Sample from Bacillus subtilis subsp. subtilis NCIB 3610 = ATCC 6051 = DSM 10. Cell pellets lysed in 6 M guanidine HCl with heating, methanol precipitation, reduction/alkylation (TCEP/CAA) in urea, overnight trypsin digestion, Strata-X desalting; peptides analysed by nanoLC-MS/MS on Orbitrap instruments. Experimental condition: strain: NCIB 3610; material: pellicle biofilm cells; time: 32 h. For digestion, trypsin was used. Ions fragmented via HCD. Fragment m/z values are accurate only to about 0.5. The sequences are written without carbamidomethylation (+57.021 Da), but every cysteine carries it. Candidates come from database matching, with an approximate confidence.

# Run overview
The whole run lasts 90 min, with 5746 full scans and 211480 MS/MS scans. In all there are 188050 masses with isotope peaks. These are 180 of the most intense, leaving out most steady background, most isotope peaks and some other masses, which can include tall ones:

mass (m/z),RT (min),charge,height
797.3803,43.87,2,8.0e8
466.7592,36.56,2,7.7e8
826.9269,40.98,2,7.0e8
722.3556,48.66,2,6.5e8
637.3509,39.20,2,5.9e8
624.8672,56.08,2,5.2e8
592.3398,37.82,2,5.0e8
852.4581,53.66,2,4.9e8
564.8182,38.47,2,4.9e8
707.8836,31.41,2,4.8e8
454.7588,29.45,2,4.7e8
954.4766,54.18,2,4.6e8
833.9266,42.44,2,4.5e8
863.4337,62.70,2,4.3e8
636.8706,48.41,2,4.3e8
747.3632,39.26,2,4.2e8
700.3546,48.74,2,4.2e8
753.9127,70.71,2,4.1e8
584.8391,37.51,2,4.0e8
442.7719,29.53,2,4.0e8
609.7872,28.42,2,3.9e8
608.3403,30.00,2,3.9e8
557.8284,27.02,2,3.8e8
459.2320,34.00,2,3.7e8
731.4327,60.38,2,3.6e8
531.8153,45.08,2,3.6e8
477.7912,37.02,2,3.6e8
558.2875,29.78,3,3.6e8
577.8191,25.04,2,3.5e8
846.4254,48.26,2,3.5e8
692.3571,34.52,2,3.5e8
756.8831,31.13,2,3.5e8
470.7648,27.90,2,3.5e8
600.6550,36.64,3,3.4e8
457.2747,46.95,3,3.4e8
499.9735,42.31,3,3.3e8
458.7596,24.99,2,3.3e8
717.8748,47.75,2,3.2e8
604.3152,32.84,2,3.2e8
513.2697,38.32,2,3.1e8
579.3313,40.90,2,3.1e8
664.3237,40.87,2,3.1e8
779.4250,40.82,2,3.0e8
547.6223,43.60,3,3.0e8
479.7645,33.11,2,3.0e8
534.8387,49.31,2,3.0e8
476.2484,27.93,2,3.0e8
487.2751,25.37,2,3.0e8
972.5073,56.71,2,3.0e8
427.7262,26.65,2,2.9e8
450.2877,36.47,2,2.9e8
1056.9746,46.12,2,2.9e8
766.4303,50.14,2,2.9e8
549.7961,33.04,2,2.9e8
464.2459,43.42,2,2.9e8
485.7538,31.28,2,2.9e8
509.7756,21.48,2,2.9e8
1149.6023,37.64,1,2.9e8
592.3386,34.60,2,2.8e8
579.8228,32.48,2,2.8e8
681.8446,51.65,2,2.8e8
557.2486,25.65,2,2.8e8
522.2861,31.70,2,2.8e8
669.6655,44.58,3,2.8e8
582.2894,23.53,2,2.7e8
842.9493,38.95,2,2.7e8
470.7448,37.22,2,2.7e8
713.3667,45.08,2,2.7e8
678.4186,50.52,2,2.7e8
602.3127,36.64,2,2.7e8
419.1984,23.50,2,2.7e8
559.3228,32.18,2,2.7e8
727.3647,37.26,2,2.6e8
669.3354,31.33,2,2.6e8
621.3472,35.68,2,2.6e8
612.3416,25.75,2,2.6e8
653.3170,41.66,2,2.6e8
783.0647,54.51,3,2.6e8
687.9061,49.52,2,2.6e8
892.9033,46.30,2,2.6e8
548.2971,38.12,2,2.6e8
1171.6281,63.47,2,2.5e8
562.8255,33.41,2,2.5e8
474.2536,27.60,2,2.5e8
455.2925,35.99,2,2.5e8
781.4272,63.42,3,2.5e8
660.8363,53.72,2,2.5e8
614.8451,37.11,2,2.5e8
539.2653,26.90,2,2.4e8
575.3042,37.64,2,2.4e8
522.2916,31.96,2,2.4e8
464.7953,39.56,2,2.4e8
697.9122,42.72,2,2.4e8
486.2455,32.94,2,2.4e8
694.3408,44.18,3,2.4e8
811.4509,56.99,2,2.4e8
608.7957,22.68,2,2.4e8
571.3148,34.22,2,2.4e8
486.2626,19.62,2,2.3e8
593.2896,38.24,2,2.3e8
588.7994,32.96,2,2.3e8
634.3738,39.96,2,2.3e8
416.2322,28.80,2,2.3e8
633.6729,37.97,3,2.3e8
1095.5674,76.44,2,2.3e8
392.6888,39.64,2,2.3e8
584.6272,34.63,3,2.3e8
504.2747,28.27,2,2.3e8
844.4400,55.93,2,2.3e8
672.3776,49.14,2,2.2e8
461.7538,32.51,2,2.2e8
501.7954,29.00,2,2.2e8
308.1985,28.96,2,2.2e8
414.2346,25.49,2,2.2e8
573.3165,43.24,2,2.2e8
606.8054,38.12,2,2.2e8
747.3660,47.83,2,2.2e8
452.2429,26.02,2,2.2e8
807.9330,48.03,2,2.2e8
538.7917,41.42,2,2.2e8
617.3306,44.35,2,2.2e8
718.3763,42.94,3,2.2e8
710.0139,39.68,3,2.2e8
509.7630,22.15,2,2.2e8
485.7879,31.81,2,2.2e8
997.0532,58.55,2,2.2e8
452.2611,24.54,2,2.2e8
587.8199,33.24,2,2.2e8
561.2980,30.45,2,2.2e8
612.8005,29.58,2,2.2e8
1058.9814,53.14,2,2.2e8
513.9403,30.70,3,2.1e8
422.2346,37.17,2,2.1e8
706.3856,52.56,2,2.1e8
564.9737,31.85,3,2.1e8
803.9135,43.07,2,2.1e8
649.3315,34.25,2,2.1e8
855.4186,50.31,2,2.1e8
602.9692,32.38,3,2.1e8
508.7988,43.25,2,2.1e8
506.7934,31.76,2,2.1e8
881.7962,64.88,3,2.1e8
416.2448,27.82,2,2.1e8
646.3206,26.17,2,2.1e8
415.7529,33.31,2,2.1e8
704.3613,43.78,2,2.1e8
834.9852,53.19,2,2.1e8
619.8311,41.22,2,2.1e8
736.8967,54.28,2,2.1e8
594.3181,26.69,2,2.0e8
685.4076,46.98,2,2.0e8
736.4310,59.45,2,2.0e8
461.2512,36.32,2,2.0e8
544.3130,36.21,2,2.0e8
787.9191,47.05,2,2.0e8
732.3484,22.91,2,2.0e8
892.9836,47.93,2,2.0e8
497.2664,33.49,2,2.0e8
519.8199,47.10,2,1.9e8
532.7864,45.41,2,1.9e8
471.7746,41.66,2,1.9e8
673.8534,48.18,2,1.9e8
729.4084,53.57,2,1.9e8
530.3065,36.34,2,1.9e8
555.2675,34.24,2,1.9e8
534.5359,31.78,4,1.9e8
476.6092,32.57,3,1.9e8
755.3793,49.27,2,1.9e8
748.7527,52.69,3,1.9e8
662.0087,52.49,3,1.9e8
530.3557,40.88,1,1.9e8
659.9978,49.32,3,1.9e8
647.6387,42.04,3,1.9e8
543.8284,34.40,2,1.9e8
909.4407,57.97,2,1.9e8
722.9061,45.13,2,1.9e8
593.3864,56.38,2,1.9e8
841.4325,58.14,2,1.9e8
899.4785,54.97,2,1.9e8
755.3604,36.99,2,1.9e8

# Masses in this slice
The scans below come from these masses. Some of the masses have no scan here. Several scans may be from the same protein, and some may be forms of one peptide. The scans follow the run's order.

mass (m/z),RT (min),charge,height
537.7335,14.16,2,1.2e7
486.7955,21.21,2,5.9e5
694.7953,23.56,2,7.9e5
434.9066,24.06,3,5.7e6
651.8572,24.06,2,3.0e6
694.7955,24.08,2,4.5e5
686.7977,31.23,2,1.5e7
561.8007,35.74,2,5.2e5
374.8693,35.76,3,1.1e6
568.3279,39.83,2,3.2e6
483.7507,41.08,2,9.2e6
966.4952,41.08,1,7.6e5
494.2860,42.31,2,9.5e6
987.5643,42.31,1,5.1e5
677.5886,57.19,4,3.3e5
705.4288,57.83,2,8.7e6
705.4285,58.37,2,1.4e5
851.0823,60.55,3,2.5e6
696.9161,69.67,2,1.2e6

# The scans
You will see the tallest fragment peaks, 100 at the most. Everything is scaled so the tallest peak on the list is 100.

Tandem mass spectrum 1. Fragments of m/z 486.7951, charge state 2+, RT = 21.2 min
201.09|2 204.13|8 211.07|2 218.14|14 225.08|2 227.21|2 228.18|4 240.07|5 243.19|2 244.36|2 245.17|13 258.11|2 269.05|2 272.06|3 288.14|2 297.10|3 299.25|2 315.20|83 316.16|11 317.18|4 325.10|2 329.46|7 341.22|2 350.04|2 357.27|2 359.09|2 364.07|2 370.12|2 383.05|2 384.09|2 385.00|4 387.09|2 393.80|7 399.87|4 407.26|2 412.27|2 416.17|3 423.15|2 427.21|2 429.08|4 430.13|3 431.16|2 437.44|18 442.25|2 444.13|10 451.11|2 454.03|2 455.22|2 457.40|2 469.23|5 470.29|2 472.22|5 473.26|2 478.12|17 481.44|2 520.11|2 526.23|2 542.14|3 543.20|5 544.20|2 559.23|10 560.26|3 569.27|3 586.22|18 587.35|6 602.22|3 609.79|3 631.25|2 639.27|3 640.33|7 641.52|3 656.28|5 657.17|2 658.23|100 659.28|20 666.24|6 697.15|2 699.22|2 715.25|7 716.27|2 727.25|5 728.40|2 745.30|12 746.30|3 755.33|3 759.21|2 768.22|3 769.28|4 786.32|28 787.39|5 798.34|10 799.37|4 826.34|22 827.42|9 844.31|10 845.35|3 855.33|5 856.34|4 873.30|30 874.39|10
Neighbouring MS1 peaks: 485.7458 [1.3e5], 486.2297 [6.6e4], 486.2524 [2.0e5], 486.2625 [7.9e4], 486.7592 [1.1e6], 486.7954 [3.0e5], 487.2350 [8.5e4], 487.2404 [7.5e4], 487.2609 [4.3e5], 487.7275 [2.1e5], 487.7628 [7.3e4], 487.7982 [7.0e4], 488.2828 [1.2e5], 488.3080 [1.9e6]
Ions assigned:
204.13,y2 +GK
745.30,y7
844.31,y8 +V
228.18,b2 +KV
429.08,b4 +NS
543.20,b5 +N
656.28,b6 +L
769.28,b7 +L
826.34,b8 +G
727.25,y7-H2O
639.27,b6-NH3
798.34,a8
544.20,b5 M+1
657.17,b6 M+1
728.40,y7-H2O M+1
746.30,y7 M+1
827.42,b8 M+1
845.35,y8 M+1
Rank 1: KVNSNLLGK (near certain)

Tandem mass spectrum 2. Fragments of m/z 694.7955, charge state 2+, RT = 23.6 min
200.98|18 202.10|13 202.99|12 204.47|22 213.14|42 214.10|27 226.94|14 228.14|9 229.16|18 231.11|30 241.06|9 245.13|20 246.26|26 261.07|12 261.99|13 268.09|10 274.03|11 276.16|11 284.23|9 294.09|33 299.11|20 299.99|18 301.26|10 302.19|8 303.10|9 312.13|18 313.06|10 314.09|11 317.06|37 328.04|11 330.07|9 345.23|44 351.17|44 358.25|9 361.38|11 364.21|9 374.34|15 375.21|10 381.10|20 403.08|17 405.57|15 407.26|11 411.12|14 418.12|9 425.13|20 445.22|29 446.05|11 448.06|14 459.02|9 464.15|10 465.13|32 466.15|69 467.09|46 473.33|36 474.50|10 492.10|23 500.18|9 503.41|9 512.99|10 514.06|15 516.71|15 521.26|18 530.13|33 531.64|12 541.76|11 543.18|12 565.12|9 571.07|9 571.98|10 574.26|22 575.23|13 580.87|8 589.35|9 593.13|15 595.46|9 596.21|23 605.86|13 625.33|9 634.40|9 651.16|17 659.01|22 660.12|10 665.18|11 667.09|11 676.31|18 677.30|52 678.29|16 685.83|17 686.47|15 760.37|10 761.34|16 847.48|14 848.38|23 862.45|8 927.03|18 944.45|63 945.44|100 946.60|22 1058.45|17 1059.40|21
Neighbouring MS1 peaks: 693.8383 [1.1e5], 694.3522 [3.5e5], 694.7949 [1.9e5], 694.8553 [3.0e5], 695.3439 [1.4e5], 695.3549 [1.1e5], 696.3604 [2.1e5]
Ions assigned:
294.09,y2 +M[Oxidation]K
425.13,y3 +M
317.06,b3 +SND
574.26,b5 +EQ
299.11,b3-H2O
418.12,a4
685.83,parent-H2O++
Rank 1: SNDEQGVAYMM[Oxidation]K (likely) / SNDEQGVAYM[Oxidation]MK (long shot)
The site of the modification is ambiguous.

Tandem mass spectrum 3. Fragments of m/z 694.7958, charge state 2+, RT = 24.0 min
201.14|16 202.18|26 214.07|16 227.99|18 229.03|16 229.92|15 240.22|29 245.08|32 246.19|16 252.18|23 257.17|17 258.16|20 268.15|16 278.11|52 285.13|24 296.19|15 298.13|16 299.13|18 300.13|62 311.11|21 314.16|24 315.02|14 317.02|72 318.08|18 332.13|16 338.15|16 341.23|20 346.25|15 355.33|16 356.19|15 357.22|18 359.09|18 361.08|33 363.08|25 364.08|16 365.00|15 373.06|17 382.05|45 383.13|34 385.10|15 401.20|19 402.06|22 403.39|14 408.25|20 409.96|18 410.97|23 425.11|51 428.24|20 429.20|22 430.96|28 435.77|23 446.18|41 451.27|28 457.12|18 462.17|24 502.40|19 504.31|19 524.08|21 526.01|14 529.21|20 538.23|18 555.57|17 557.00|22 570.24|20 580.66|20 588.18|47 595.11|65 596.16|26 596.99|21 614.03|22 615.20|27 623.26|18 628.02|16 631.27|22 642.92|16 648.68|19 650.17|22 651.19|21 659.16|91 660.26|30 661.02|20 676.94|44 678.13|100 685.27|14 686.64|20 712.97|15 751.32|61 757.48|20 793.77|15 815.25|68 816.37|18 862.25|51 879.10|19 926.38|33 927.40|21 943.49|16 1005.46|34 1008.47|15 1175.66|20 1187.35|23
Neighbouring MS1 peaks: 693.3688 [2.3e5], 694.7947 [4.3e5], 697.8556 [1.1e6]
Ions assigned:
278.11,y2 +MK
425.11,y3 +M[Oxidation]
588.18,y4 +Y
659.16,y5 +A
815.25,y7 +GV
408.25,y7++
943.49,y8 +Q
1187.35,y10 +DE
317.02,b3 +SND
446.18,b4 +E
660.26,y5 M+1
816.37,y7 M+1
Rank 1: SNDEQGVAYM[Oxidation]MK (likely) / SNDEQGVAYMM[Oxidation]K (long shot)
The site of the modification is ambiguous.

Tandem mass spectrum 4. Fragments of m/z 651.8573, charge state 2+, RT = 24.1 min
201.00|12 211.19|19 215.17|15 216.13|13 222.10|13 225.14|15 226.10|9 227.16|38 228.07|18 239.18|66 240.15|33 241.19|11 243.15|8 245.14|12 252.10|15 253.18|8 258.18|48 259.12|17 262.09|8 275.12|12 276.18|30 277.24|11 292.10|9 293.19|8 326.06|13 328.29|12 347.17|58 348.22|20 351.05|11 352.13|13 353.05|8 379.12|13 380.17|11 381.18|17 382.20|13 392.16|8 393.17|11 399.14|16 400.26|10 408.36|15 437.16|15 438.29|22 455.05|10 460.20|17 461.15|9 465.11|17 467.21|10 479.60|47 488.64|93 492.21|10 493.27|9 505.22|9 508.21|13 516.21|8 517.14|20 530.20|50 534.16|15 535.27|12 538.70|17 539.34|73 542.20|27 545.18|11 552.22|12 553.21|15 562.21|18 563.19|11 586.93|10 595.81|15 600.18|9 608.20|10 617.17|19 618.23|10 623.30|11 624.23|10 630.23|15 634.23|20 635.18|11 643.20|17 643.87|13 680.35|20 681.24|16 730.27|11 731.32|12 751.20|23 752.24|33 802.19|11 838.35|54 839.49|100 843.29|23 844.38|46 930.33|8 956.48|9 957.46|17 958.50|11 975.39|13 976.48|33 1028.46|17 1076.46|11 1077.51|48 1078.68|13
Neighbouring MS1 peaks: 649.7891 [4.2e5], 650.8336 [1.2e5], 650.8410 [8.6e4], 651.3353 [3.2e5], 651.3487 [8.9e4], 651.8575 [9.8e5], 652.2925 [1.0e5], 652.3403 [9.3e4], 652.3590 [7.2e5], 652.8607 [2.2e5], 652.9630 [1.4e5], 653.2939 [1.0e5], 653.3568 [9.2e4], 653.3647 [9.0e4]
Ions assigned:
276.18,y2 +EK
347.17,y3 +A
460.20,y4 +I
623.30,y5 +Y
838.35,y8 +SGA
975.39,y9 +H
488.64,y9++
1076.46,y10 +T
227.16,b2 +LI
328.29,b3 +T
552.22,b5 +HS
680.35,b7 +GA
956.48,b9 +YI
957.46,y9-H2O
958.50,y9-H2O M+1
Rank 1: LITHSGAYIAEK (near certain)

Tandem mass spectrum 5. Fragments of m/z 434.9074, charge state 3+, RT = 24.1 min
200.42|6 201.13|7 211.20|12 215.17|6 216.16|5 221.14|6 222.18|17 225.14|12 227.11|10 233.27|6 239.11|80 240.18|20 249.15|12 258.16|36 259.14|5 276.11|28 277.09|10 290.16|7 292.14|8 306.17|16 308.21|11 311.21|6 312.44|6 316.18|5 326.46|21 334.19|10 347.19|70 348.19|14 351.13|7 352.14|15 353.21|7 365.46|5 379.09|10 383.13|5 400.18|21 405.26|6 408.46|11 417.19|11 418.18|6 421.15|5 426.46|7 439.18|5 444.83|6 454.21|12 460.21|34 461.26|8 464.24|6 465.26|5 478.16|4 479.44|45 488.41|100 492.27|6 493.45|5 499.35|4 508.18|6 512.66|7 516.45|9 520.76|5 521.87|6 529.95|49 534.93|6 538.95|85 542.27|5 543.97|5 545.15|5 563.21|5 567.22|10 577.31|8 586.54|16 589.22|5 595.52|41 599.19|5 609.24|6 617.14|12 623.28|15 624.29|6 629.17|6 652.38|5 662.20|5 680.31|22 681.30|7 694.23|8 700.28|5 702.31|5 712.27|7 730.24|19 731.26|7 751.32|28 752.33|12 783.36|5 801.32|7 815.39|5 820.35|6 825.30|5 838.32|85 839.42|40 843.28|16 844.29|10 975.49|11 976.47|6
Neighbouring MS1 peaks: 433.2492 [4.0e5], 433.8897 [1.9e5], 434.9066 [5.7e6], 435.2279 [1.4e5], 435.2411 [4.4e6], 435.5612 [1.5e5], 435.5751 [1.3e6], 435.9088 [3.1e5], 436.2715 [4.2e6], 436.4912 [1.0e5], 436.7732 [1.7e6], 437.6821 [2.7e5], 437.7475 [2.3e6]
Same neutral mass as scan 4, in a different charge state and at about the same time. The peaks in common include scan 4's b7, y2, y3, y4, y5, y8, y9 and y9++.
Ions assigned:
276.11,y2 +EK
347.19,y3 +A
460.21,y4 +I
623.28,y5 +Y
694.23,y6 +A
751.32,y7 +G
838.32,y8 +S
975.49,y9 +H
488.41,y9++
538.95,y10++ +T
595.52,y11++ +I
227.11,b2 +LI
609.24,b6
680.31,b7 +A
843.28,b8 +Y
461.26,y4 M+1
624.29,y5 M+1
681.30,b7 M+1
752.33,y7 M+1
839.42,y8 M+1
844.29,b8 M+1
976.47,y9 M+1
Rank 1: LITHSGAYIAEK (near certain)

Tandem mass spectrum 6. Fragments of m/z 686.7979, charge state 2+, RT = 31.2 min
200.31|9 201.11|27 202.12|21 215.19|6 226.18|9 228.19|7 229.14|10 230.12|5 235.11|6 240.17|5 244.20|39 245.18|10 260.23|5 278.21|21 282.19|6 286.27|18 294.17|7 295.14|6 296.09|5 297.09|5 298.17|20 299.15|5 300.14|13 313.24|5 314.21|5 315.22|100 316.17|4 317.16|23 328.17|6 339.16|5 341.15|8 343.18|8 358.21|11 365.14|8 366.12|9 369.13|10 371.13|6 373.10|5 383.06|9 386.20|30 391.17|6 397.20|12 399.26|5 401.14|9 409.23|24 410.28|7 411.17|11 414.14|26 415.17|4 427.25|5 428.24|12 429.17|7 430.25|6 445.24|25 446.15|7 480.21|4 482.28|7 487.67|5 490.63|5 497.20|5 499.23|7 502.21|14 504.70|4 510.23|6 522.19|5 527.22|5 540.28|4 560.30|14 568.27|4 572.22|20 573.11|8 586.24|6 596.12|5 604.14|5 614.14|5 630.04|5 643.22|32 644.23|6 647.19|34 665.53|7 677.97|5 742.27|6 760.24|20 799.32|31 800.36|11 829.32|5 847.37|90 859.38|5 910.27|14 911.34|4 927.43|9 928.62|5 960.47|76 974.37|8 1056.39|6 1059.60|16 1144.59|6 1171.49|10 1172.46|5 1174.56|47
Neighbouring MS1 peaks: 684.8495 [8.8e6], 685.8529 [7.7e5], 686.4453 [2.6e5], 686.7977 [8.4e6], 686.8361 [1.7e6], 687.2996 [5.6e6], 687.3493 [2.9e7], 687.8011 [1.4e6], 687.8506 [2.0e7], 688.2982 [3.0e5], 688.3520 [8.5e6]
Ions assigned:
278.21,y2 +MK
409.23,y3 +M
572.22,y4 +Y
799.32,y7 +GVA
927.43,y8 +Q
1171.49,y10 +DE
202.12,b2 +SN
317.16,b3 +D
260.23,y2-H2O
391.17,y3-H2O
300.14,b3-NH3
428.24,b4-H2O
614.14,b6-NH3
643.22,y5 or y11++
410.28,y3 M+1
573.11,y4 M+1
800.36,y7 M+1
928.62,y8 M+1
1172.46,y10 M+1
Rank 1: SNDEQGVAYMMK (near certain)

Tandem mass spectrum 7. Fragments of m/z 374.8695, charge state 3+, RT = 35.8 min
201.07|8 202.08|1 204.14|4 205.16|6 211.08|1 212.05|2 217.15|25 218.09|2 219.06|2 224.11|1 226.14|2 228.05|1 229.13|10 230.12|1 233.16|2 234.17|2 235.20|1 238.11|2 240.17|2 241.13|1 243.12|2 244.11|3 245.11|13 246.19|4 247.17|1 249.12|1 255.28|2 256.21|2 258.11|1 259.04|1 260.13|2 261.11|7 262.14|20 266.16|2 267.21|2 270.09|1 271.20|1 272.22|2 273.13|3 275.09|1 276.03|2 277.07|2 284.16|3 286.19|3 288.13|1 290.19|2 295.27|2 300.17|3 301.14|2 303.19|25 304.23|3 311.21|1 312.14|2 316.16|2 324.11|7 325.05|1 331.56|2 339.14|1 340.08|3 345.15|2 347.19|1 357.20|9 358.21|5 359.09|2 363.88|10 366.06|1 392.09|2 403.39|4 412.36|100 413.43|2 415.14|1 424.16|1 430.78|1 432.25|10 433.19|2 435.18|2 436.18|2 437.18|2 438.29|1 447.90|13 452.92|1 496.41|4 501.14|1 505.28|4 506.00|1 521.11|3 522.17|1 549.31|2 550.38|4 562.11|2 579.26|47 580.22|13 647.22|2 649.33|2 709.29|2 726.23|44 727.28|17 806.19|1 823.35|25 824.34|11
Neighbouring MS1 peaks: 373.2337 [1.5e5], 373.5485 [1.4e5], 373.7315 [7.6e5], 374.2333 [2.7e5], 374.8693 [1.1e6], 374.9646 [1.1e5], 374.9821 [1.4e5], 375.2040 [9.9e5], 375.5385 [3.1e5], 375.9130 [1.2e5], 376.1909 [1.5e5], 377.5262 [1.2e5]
Ions assigned:
303.19,y2 +KR
432.25,y3 +E
579.26,y4 +F
290.19,y4++
726.23,y5 +F
363.88,y5++
823.35,y6 +P
412.36,y6++
447.90,y7++ +A
505.28,y8++ +D
229.13,b2 +ID
300.17,b3 +A
286.19,y2-NH3
201.07,a2
272.22,a3
433.19,y3 M+1
580.22,y4 M+1
727.28,y5 M+1
824.34,y6 M+1
Rank 1: IDAPFFEKR (near certain)

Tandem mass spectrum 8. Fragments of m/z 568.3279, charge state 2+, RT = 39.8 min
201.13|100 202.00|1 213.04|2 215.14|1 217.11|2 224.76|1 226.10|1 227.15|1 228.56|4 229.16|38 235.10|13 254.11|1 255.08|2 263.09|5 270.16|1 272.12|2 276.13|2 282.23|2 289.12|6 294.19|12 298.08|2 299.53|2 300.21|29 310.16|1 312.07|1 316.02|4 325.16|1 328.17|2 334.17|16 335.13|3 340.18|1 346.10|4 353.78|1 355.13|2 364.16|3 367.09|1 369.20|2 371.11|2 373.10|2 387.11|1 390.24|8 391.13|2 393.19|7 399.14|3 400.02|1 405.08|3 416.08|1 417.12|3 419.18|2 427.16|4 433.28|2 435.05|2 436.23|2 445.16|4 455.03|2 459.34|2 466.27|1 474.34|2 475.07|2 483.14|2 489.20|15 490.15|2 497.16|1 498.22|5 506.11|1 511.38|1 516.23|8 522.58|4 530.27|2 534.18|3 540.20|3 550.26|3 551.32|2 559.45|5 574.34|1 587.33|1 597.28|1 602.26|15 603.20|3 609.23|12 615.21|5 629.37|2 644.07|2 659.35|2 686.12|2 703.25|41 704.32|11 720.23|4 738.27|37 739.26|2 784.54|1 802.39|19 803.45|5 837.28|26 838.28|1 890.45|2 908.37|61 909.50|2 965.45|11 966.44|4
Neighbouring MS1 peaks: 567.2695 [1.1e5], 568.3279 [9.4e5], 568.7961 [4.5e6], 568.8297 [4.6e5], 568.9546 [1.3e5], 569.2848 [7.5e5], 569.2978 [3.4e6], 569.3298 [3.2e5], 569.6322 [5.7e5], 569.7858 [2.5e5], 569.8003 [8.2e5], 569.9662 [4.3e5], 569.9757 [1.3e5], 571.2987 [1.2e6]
Ions assigned:
289.12,y2 +NR
390.24,y3 +T
489.20,y4 +V
602.26,y5 +L
703.25,y6 +T
802.39,y7 +V
965.45,y8 +Y
334.17,b3 +GIY
433.28,b4 +V
534.18,b5 +T
272.12,y2-NH3
373.10,y3-NH3
316.02,b3-H2O
516.23,b5-H2O
405.08,a4
391.13,y3 M+1
490.15,y4 M+1
603.20,y5 M+1
704.32,y6 M+1
803.45,y7 M+1
966.44,y8 M+1
Rank 1: GIYVTLVTNR (near certain)

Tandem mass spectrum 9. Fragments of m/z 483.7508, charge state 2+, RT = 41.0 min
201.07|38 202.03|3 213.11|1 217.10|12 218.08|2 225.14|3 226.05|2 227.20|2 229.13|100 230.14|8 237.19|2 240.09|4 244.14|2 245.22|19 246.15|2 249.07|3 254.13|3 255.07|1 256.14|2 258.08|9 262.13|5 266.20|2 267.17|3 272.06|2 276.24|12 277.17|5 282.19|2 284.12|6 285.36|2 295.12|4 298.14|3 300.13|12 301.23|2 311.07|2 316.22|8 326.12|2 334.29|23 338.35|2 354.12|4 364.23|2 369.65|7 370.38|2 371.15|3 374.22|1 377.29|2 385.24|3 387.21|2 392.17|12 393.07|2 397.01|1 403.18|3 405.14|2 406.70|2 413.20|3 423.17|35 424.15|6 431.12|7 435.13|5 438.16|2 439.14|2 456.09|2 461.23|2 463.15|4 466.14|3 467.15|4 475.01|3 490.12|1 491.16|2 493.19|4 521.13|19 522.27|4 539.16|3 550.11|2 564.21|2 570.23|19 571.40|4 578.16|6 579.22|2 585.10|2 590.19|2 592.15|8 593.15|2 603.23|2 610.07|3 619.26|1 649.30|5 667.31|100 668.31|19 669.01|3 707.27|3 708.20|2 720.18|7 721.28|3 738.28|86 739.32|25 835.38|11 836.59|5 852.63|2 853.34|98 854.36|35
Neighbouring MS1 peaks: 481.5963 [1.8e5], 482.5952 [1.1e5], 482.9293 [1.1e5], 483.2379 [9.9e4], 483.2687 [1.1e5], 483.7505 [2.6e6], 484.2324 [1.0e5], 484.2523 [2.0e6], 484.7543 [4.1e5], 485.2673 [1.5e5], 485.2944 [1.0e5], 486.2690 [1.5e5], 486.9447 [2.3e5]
Against scan 7, this peptide measures about 156.10 Da lighter. Recurring here: that scan's b2 and b3. Moved by the same mass, divided by the ion's charge: scan 7's y3 to 276.24 (y2 here), y4 to 423.17 (y3 here), y5 to 570.23 (y4 here), y6 to 667.31 (y5 here), y6++ to 334.29 (y5++ here).
Ions assigned:
276.24,y2 +EK
423.17,y3 +F
570.23,y4 +F
667.31,y5 +P
334.29,y5++
738.28,y6 +A
853.34,y7 +D
229.13,b2 +ID
300.13,b3 +A
258.08,y2-H2O
405.14,y3-H2O
649.30,y5-H2O
835.38,y7-H2O
282.19,b3-H2O
201.07,a2
424.15,y3 M+1
571.40,y4 M+1
668.31,y5 M+1
739.32,y6 M+1
854.36,y7 M+1
Rank 1: IDAPFFEK (near certain)

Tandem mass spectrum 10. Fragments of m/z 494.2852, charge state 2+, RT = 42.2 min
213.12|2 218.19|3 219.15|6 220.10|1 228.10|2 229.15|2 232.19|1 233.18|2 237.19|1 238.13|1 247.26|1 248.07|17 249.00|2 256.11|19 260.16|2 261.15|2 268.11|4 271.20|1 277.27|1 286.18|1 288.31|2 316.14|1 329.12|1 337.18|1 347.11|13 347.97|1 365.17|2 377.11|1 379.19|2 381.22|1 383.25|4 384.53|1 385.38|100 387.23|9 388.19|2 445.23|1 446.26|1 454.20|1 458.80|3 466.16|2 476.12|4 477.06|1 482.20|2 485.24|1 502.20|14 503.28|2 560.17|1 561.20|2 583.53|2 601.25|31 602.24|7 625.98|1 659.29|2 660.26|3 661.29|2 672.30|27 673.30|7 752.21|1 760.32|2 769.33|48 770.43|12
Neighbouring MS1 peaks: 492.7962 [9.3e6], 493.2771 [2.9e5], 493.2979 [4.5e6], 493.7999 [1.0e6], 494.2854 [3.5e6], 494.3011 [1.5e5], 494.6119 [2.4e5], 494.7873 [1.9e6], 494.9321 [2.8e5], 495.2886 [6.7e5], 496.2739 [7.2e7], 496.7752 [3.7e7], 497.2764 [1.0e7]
Ions assigned:
502.20,y4
672.30,y6 +AV
769.33,y7 +P
385.38,y7++
458.80,y8++ +F
219.15,b2 +AF
387.23,y3 or b4
601.25,y5 or b6
503.28,y4 M+1
673.30,y6 M+1
770.43,y7 M+1
Rank 1: AFPAVDVIR (near certain)

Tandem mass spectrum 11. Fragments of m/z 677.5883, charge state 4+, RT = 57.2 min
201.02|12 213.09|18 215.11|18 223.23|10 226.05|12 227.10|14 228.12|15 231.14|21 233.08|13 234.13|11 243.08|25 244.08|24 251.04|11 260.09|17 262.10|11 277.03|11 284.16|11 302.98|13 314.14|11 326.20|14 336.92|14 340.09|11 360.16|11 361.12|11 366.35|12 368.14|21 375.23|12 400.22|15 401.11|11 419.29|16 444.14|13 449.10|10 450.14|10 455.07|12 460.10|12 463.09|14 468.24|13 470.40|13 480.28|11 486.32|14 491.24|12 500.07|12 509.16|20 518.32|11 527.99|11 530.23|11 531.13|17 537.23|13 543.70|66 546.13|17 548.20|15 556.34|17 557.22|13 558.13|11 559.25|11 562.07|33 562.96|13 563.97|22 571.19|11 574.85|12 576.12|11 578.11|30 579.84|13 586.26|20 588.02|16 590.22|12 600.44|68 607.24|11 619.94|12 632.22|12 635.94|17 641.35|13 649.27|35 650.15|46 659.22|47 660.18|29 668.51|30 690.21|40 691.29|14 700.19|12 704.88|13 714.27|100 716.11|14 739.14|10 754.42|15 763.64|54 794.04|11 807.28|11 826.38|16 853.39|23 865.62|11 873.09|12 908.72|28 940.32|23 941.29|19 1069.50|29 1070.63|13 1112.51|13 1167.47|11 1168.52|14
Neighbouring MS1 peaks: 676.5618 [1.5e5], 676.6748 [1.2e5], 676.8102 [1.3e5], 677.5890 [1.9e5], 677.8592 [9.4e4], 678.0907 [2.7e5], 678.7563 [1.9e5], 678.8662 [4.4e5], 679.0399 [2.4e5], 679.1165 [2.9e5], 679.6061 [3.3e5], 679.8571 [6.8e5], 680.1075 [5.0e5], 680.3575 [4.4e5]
Ions assigned:
562.07,y4
690.21,y5 +Q
853.39,y6 +Y
940.32,y7 +S
1069.50,y8 +E
543.70,b9++
600.44,b10++ +I
650.15,b11++ +V
714.27,b12++ +Q
763.64,b13++ +V
562.96,y4 M+1
691.29,y5 M+1
1070.63,y8 M+1
Rank 1: RISDDHTFNIVQVLESYQCNIR (near certain)

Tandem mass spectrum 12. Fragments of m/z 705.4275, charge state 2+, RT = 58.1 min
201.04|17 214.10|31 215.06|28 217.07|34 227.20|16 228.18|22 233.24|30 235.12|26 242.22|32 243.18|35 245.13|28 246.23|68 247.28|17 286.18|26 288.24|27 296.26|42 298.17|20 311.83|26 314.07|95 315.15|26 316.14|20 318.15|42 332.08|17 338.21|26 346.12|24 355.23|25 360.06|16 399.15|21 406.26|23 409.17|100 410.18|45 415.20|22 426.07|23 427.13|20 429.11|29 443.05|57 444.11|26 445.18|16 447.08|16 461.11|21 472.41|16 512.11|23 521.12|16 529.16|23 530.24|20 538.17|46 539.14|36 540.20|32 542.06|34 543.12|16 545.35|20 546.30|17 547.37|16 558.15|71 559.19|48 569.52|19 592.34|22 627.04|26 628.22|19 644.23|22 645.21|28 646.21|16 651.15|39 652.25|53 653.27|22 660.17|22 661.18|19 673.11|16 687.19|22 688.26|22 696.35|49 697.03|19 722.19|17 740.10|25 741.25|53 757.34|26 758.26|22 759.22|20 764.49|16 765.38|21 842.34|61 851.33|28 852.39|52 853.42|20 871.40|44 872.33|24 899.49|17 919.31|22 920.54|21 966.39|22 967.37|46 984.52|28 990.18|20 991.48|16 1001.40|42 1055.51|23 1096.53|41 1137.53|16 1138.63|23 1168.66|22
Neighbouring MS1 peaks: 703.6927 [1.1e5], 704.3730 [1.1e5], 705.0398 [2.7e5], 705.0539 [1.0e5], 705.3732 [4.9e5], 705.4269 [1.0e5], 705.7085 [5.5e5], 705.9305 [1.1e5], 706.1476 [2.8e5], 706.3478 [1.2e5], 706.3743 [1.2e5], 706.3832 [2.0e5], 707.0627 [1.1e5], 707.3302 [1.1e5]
Ions assigned:
288.24,y2 +LR
472.41,y4 +AL
529.16,y5 +G
644.23,y6 +D
757.34,y7 +I
871.40,y8 +N
984.52,y9 +L
1055.51,y10 +A
1168.66,y11 +L
242.22,b2 +QL
355.23,b3 +L
426.07,b4 +A
338.21,b3-NH3
409.17,b4-NH3
991.48,b10-H2O
214.10,a2
696.35,parent-H2O++
872.33,y8 M+1
Rank 1: QLLALNIDGALLR (near certain)

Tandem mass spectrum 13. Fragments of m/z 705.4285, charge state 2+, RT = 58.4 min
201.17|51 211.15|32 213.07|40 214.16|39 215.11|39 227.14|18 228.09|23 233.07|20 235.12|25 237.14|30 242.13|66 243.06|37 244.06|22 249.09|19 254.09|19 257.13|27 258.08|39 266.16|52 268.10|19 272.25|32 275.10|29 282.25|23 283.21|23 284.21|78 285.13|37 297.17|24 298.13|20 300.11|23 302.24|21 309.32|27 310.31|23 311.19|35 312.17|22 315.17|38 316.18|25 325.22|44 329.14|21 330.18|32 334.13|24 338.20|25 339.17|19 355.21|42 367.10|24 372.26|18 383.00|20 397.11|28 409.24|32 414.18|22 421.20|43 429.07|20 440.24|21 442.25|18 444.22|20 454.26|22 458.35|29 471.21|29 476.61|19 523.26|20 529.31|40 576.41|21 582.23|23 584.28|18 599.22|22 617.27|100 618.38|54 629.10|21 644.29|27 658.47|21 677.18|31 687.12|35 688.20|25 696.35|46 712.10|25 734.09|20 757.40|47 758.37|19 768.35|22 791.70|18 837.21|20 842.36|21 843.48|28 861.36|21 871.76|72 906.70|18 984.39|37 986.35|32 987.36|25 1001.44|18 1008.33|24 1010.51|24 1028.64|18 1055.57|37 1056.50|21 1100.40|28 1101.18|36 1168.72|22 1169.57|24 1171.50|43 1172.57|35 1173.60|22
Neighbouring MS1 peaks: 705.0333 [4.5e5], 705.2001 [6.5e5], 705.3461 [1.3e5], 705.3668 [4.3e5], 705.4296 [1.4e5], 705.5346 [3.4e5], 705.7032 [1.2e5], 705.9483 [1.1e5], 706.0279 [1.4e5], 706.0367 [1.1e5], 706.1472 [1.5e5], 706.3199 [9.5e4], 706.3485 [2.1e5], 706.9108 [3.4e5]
The same precursor as scan 12 and at about the same time. The peaks in common include that scan's b2, b3, y5, y6, y7, y9, y10 and y11.
Ions assigned:
529.31,y5
644.29,y6 +D
757.40,y7 +I
984.39,y9 +LN
1055.57,y10 +A
1168.72,y11 +L
242.13,b2 +QL
355.21,b3 +L
454.26,y4-H2O
338.20,b3-NH3
409.24,b4-NH3
696.35,parent-H2O++
758.37,y7 M+1
1056.50,y10 M+1
Rank 1: QLLALNIDGALLR (very likely)

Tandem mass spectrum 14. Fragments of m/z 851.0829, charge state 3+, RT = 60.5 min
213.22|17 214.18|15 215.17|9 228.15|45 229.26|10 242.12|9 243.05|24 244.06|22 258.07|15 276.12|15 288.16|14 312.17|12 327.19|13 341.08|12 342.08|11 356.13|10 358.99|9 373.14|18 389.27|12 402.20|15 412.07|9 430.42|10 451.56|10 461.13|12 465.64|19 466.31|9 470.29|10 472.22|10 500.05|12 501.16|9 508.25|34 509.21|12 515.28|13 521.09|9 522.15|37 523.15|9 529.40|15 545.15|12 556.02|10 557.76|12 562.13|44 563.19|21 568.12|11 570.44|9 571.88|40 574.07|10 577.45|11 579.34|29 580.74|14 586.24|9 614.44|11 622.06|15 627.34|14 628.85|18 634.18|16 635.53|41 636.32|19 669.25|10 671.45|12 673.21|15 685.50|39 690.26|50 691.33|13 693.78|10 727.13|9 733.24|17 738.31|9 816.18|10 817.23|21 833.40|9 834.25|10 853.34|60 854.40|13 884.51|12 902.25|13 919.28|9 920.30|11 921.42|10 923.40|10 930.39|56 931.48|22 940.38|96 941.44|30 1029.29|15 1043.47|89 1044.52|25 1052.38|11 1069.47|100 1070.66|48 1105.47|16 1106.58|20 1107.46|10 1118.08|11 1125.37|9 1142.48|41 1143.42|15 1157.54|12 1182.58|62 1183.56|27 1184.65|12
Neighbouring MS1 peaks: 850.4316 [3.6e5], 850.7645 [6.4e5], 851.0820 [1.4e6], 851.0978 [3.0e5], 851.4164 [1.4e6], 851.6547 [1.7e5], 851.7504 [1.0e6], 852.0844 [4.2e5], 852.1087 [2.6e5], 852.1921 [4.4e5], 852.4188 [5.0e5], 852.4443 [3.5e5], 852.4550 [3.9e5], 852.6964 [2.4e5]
Compared with scan 11, this peptide measures about 156.10 Da lighter. The peaks in common include that scan's y4, y5, y6, y7 and y8. Moved by the same mass, divided by the ion's charge: that scan's b9++ to 465.64 (b8++ here), b10++ to 522.15 (b9++ here), b11++ to 571.88 (b10++ here), b13++ to 685.50 (b12++ here).
Ions assigned:
288.16,y2 +IR
402.20,y3 +N
562.13,y4 +C
690.26,y5 +Q
853.34,y6 +Y
940.38,y7 +S
1069.47,y8 +E
1182.58,y9 +L
568.12,b5
669.25,b6 +T
930.39,b8 +FN
465.64,b8++
1043.47,b9 +I
522.15,b9++
1142.48,b10 +V
571.88,b10++
635.53,b11++ +Q
685.50,b12++ +V
923.40,y7-NH3
563.19,y4 M+1
691.33,y5 M+1
854.40,y6 M+1
941.44,y7 M+1
1044.52,b9 M+1
1070.66,y8 M+1
1143.42,b10 M+1
1183.56,y9 M+1
Rank 1: ISDDHTFNIVQVLESYQCNIR (near certain)

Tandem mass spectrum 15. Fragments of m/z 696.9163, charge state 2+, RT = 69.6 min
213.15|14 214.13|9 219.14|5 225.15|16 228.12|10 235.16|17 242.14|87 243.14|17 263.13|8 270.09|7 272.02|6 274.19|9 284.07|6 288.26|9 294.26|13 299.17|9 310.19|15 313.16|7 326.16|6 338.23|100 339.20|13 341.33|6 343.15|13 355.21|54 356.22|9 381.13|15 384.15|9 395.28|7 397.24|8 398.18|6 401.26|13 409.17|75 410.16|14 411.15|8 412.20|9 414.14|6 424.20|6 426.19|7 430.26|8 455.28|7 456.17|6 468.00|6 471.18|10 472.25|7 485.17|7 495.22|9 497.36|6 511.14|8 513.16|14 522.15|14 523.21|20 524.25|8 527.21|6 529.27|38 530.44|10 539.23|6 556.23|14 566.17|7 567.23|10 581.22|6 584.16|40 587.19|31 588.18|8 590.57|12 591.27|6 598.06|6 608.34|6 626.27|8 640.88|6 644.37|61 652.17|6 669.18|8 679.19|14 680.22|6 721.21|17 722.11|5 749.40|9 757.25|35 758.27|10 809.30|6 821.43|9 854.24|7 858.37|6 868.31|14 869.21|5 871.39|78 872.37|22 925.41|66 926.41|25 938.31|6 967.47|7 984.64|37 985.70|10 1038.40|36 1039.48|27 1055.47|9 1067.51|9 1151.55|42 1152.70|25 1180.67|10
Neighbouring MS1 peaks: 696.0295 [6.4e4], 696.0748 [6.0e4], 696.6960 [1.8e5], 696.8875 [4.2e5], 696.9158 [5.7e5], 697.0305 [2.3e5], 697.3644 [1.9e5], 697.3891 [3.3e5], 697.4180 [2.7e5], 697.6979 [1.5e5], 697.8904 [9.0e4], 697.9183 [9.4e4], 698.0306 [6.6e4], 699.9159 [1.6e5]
Against scan 12, the neutral mass is about 17.02 Da lighter. Shared peaks include that scan's y2, y5, y6, y7, y8, y9 and y10. Shifted by that mass: that scan's b2 to 225.15, b3 to 338.23, b4 to 409.17.
Ions assigned:
288.26,y2 +LR
401.26,y3 +L
529.27,y5 +GA
644.37,y6 +D
757.25,y7 +I
871.39,y8 +N
984.64,y9 +L
1055.47,y10 +A
225.15,b2 +[Gln->pyro-Glu]-QL
338.23,b3 +L
409.17,b4 +A
522.15,b5 +L
749.40,b7 +NI
270.09,y2-H2O
384.15,y3-NH3
455.28,y4-NH3
626.27,y6-H2O
967.47,y9-NH3
310.19,a3
381.13,a4
608.34,a6
410.16,b4 M+1
530.44,y5 M+1
758.27,y7 M+1
872.37,y8 M+1
985.70,y9 M+1
Rank 1: [Gln->pyro-Glu]-QLLALNIDGALLR (near certain)

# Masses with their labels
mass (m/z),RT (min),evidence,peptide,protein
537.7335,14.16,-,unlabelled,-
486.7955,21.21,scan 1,KVNSNLLGK,yhaX
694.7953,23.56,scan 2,SNDEQGVAYMM[Oxidation]K (site uncertain),yhaX
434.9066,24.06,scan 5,LITHSGAYIAEK,yhaX
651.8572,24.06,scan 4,LITHSGAYIAEK,yhaX
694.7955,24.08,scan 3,SNDEQGVAYM[Oxidation]MK (site uncertain),yhaX
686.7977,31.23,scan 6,SNDEQGVAYMMK,yhaX
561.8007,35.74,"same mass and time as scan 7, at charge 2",IDAPFFEKR,yhaX
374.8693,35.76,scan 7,IDAPFFEKR,yhaX
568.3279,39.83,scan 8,GIYVTLVTNR,yhaX
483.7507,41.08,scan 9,IDAPFFEK,yhaX
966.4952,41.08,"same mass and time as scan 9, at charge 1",IDAPFFEK,yhaX
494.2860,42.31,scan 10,AFPAVDVIR,yhaX
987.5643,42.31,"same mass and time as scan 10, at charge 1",AFPAVDVIR,yhaX
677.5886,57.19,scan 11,RISDDHTFNIVQVLESYQCNIR,yhaX
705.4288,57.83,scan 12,QLLALNIDGALLR,yhaX
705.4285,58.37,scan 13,QLLALNIDGALLR,yhaX
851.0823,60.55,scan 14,ISDDHTFNIVQVLESYQCNIR,yhaX
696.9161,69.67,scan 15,[Gln->pyro-Glu]-QLLALNIDGALLR,yhaX

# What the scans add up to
- Scans 1, 2, 3, 4, 5, 6, 7, 8, 9, 10, 11, 12, 13, 14 and 15: 10 peptides of Stress response protein YhaX (yhaX, O07539). These scans cover residues 4-16, 36-45, 63-104, 117-125, 177-185 and 257-268 of its 288 residues.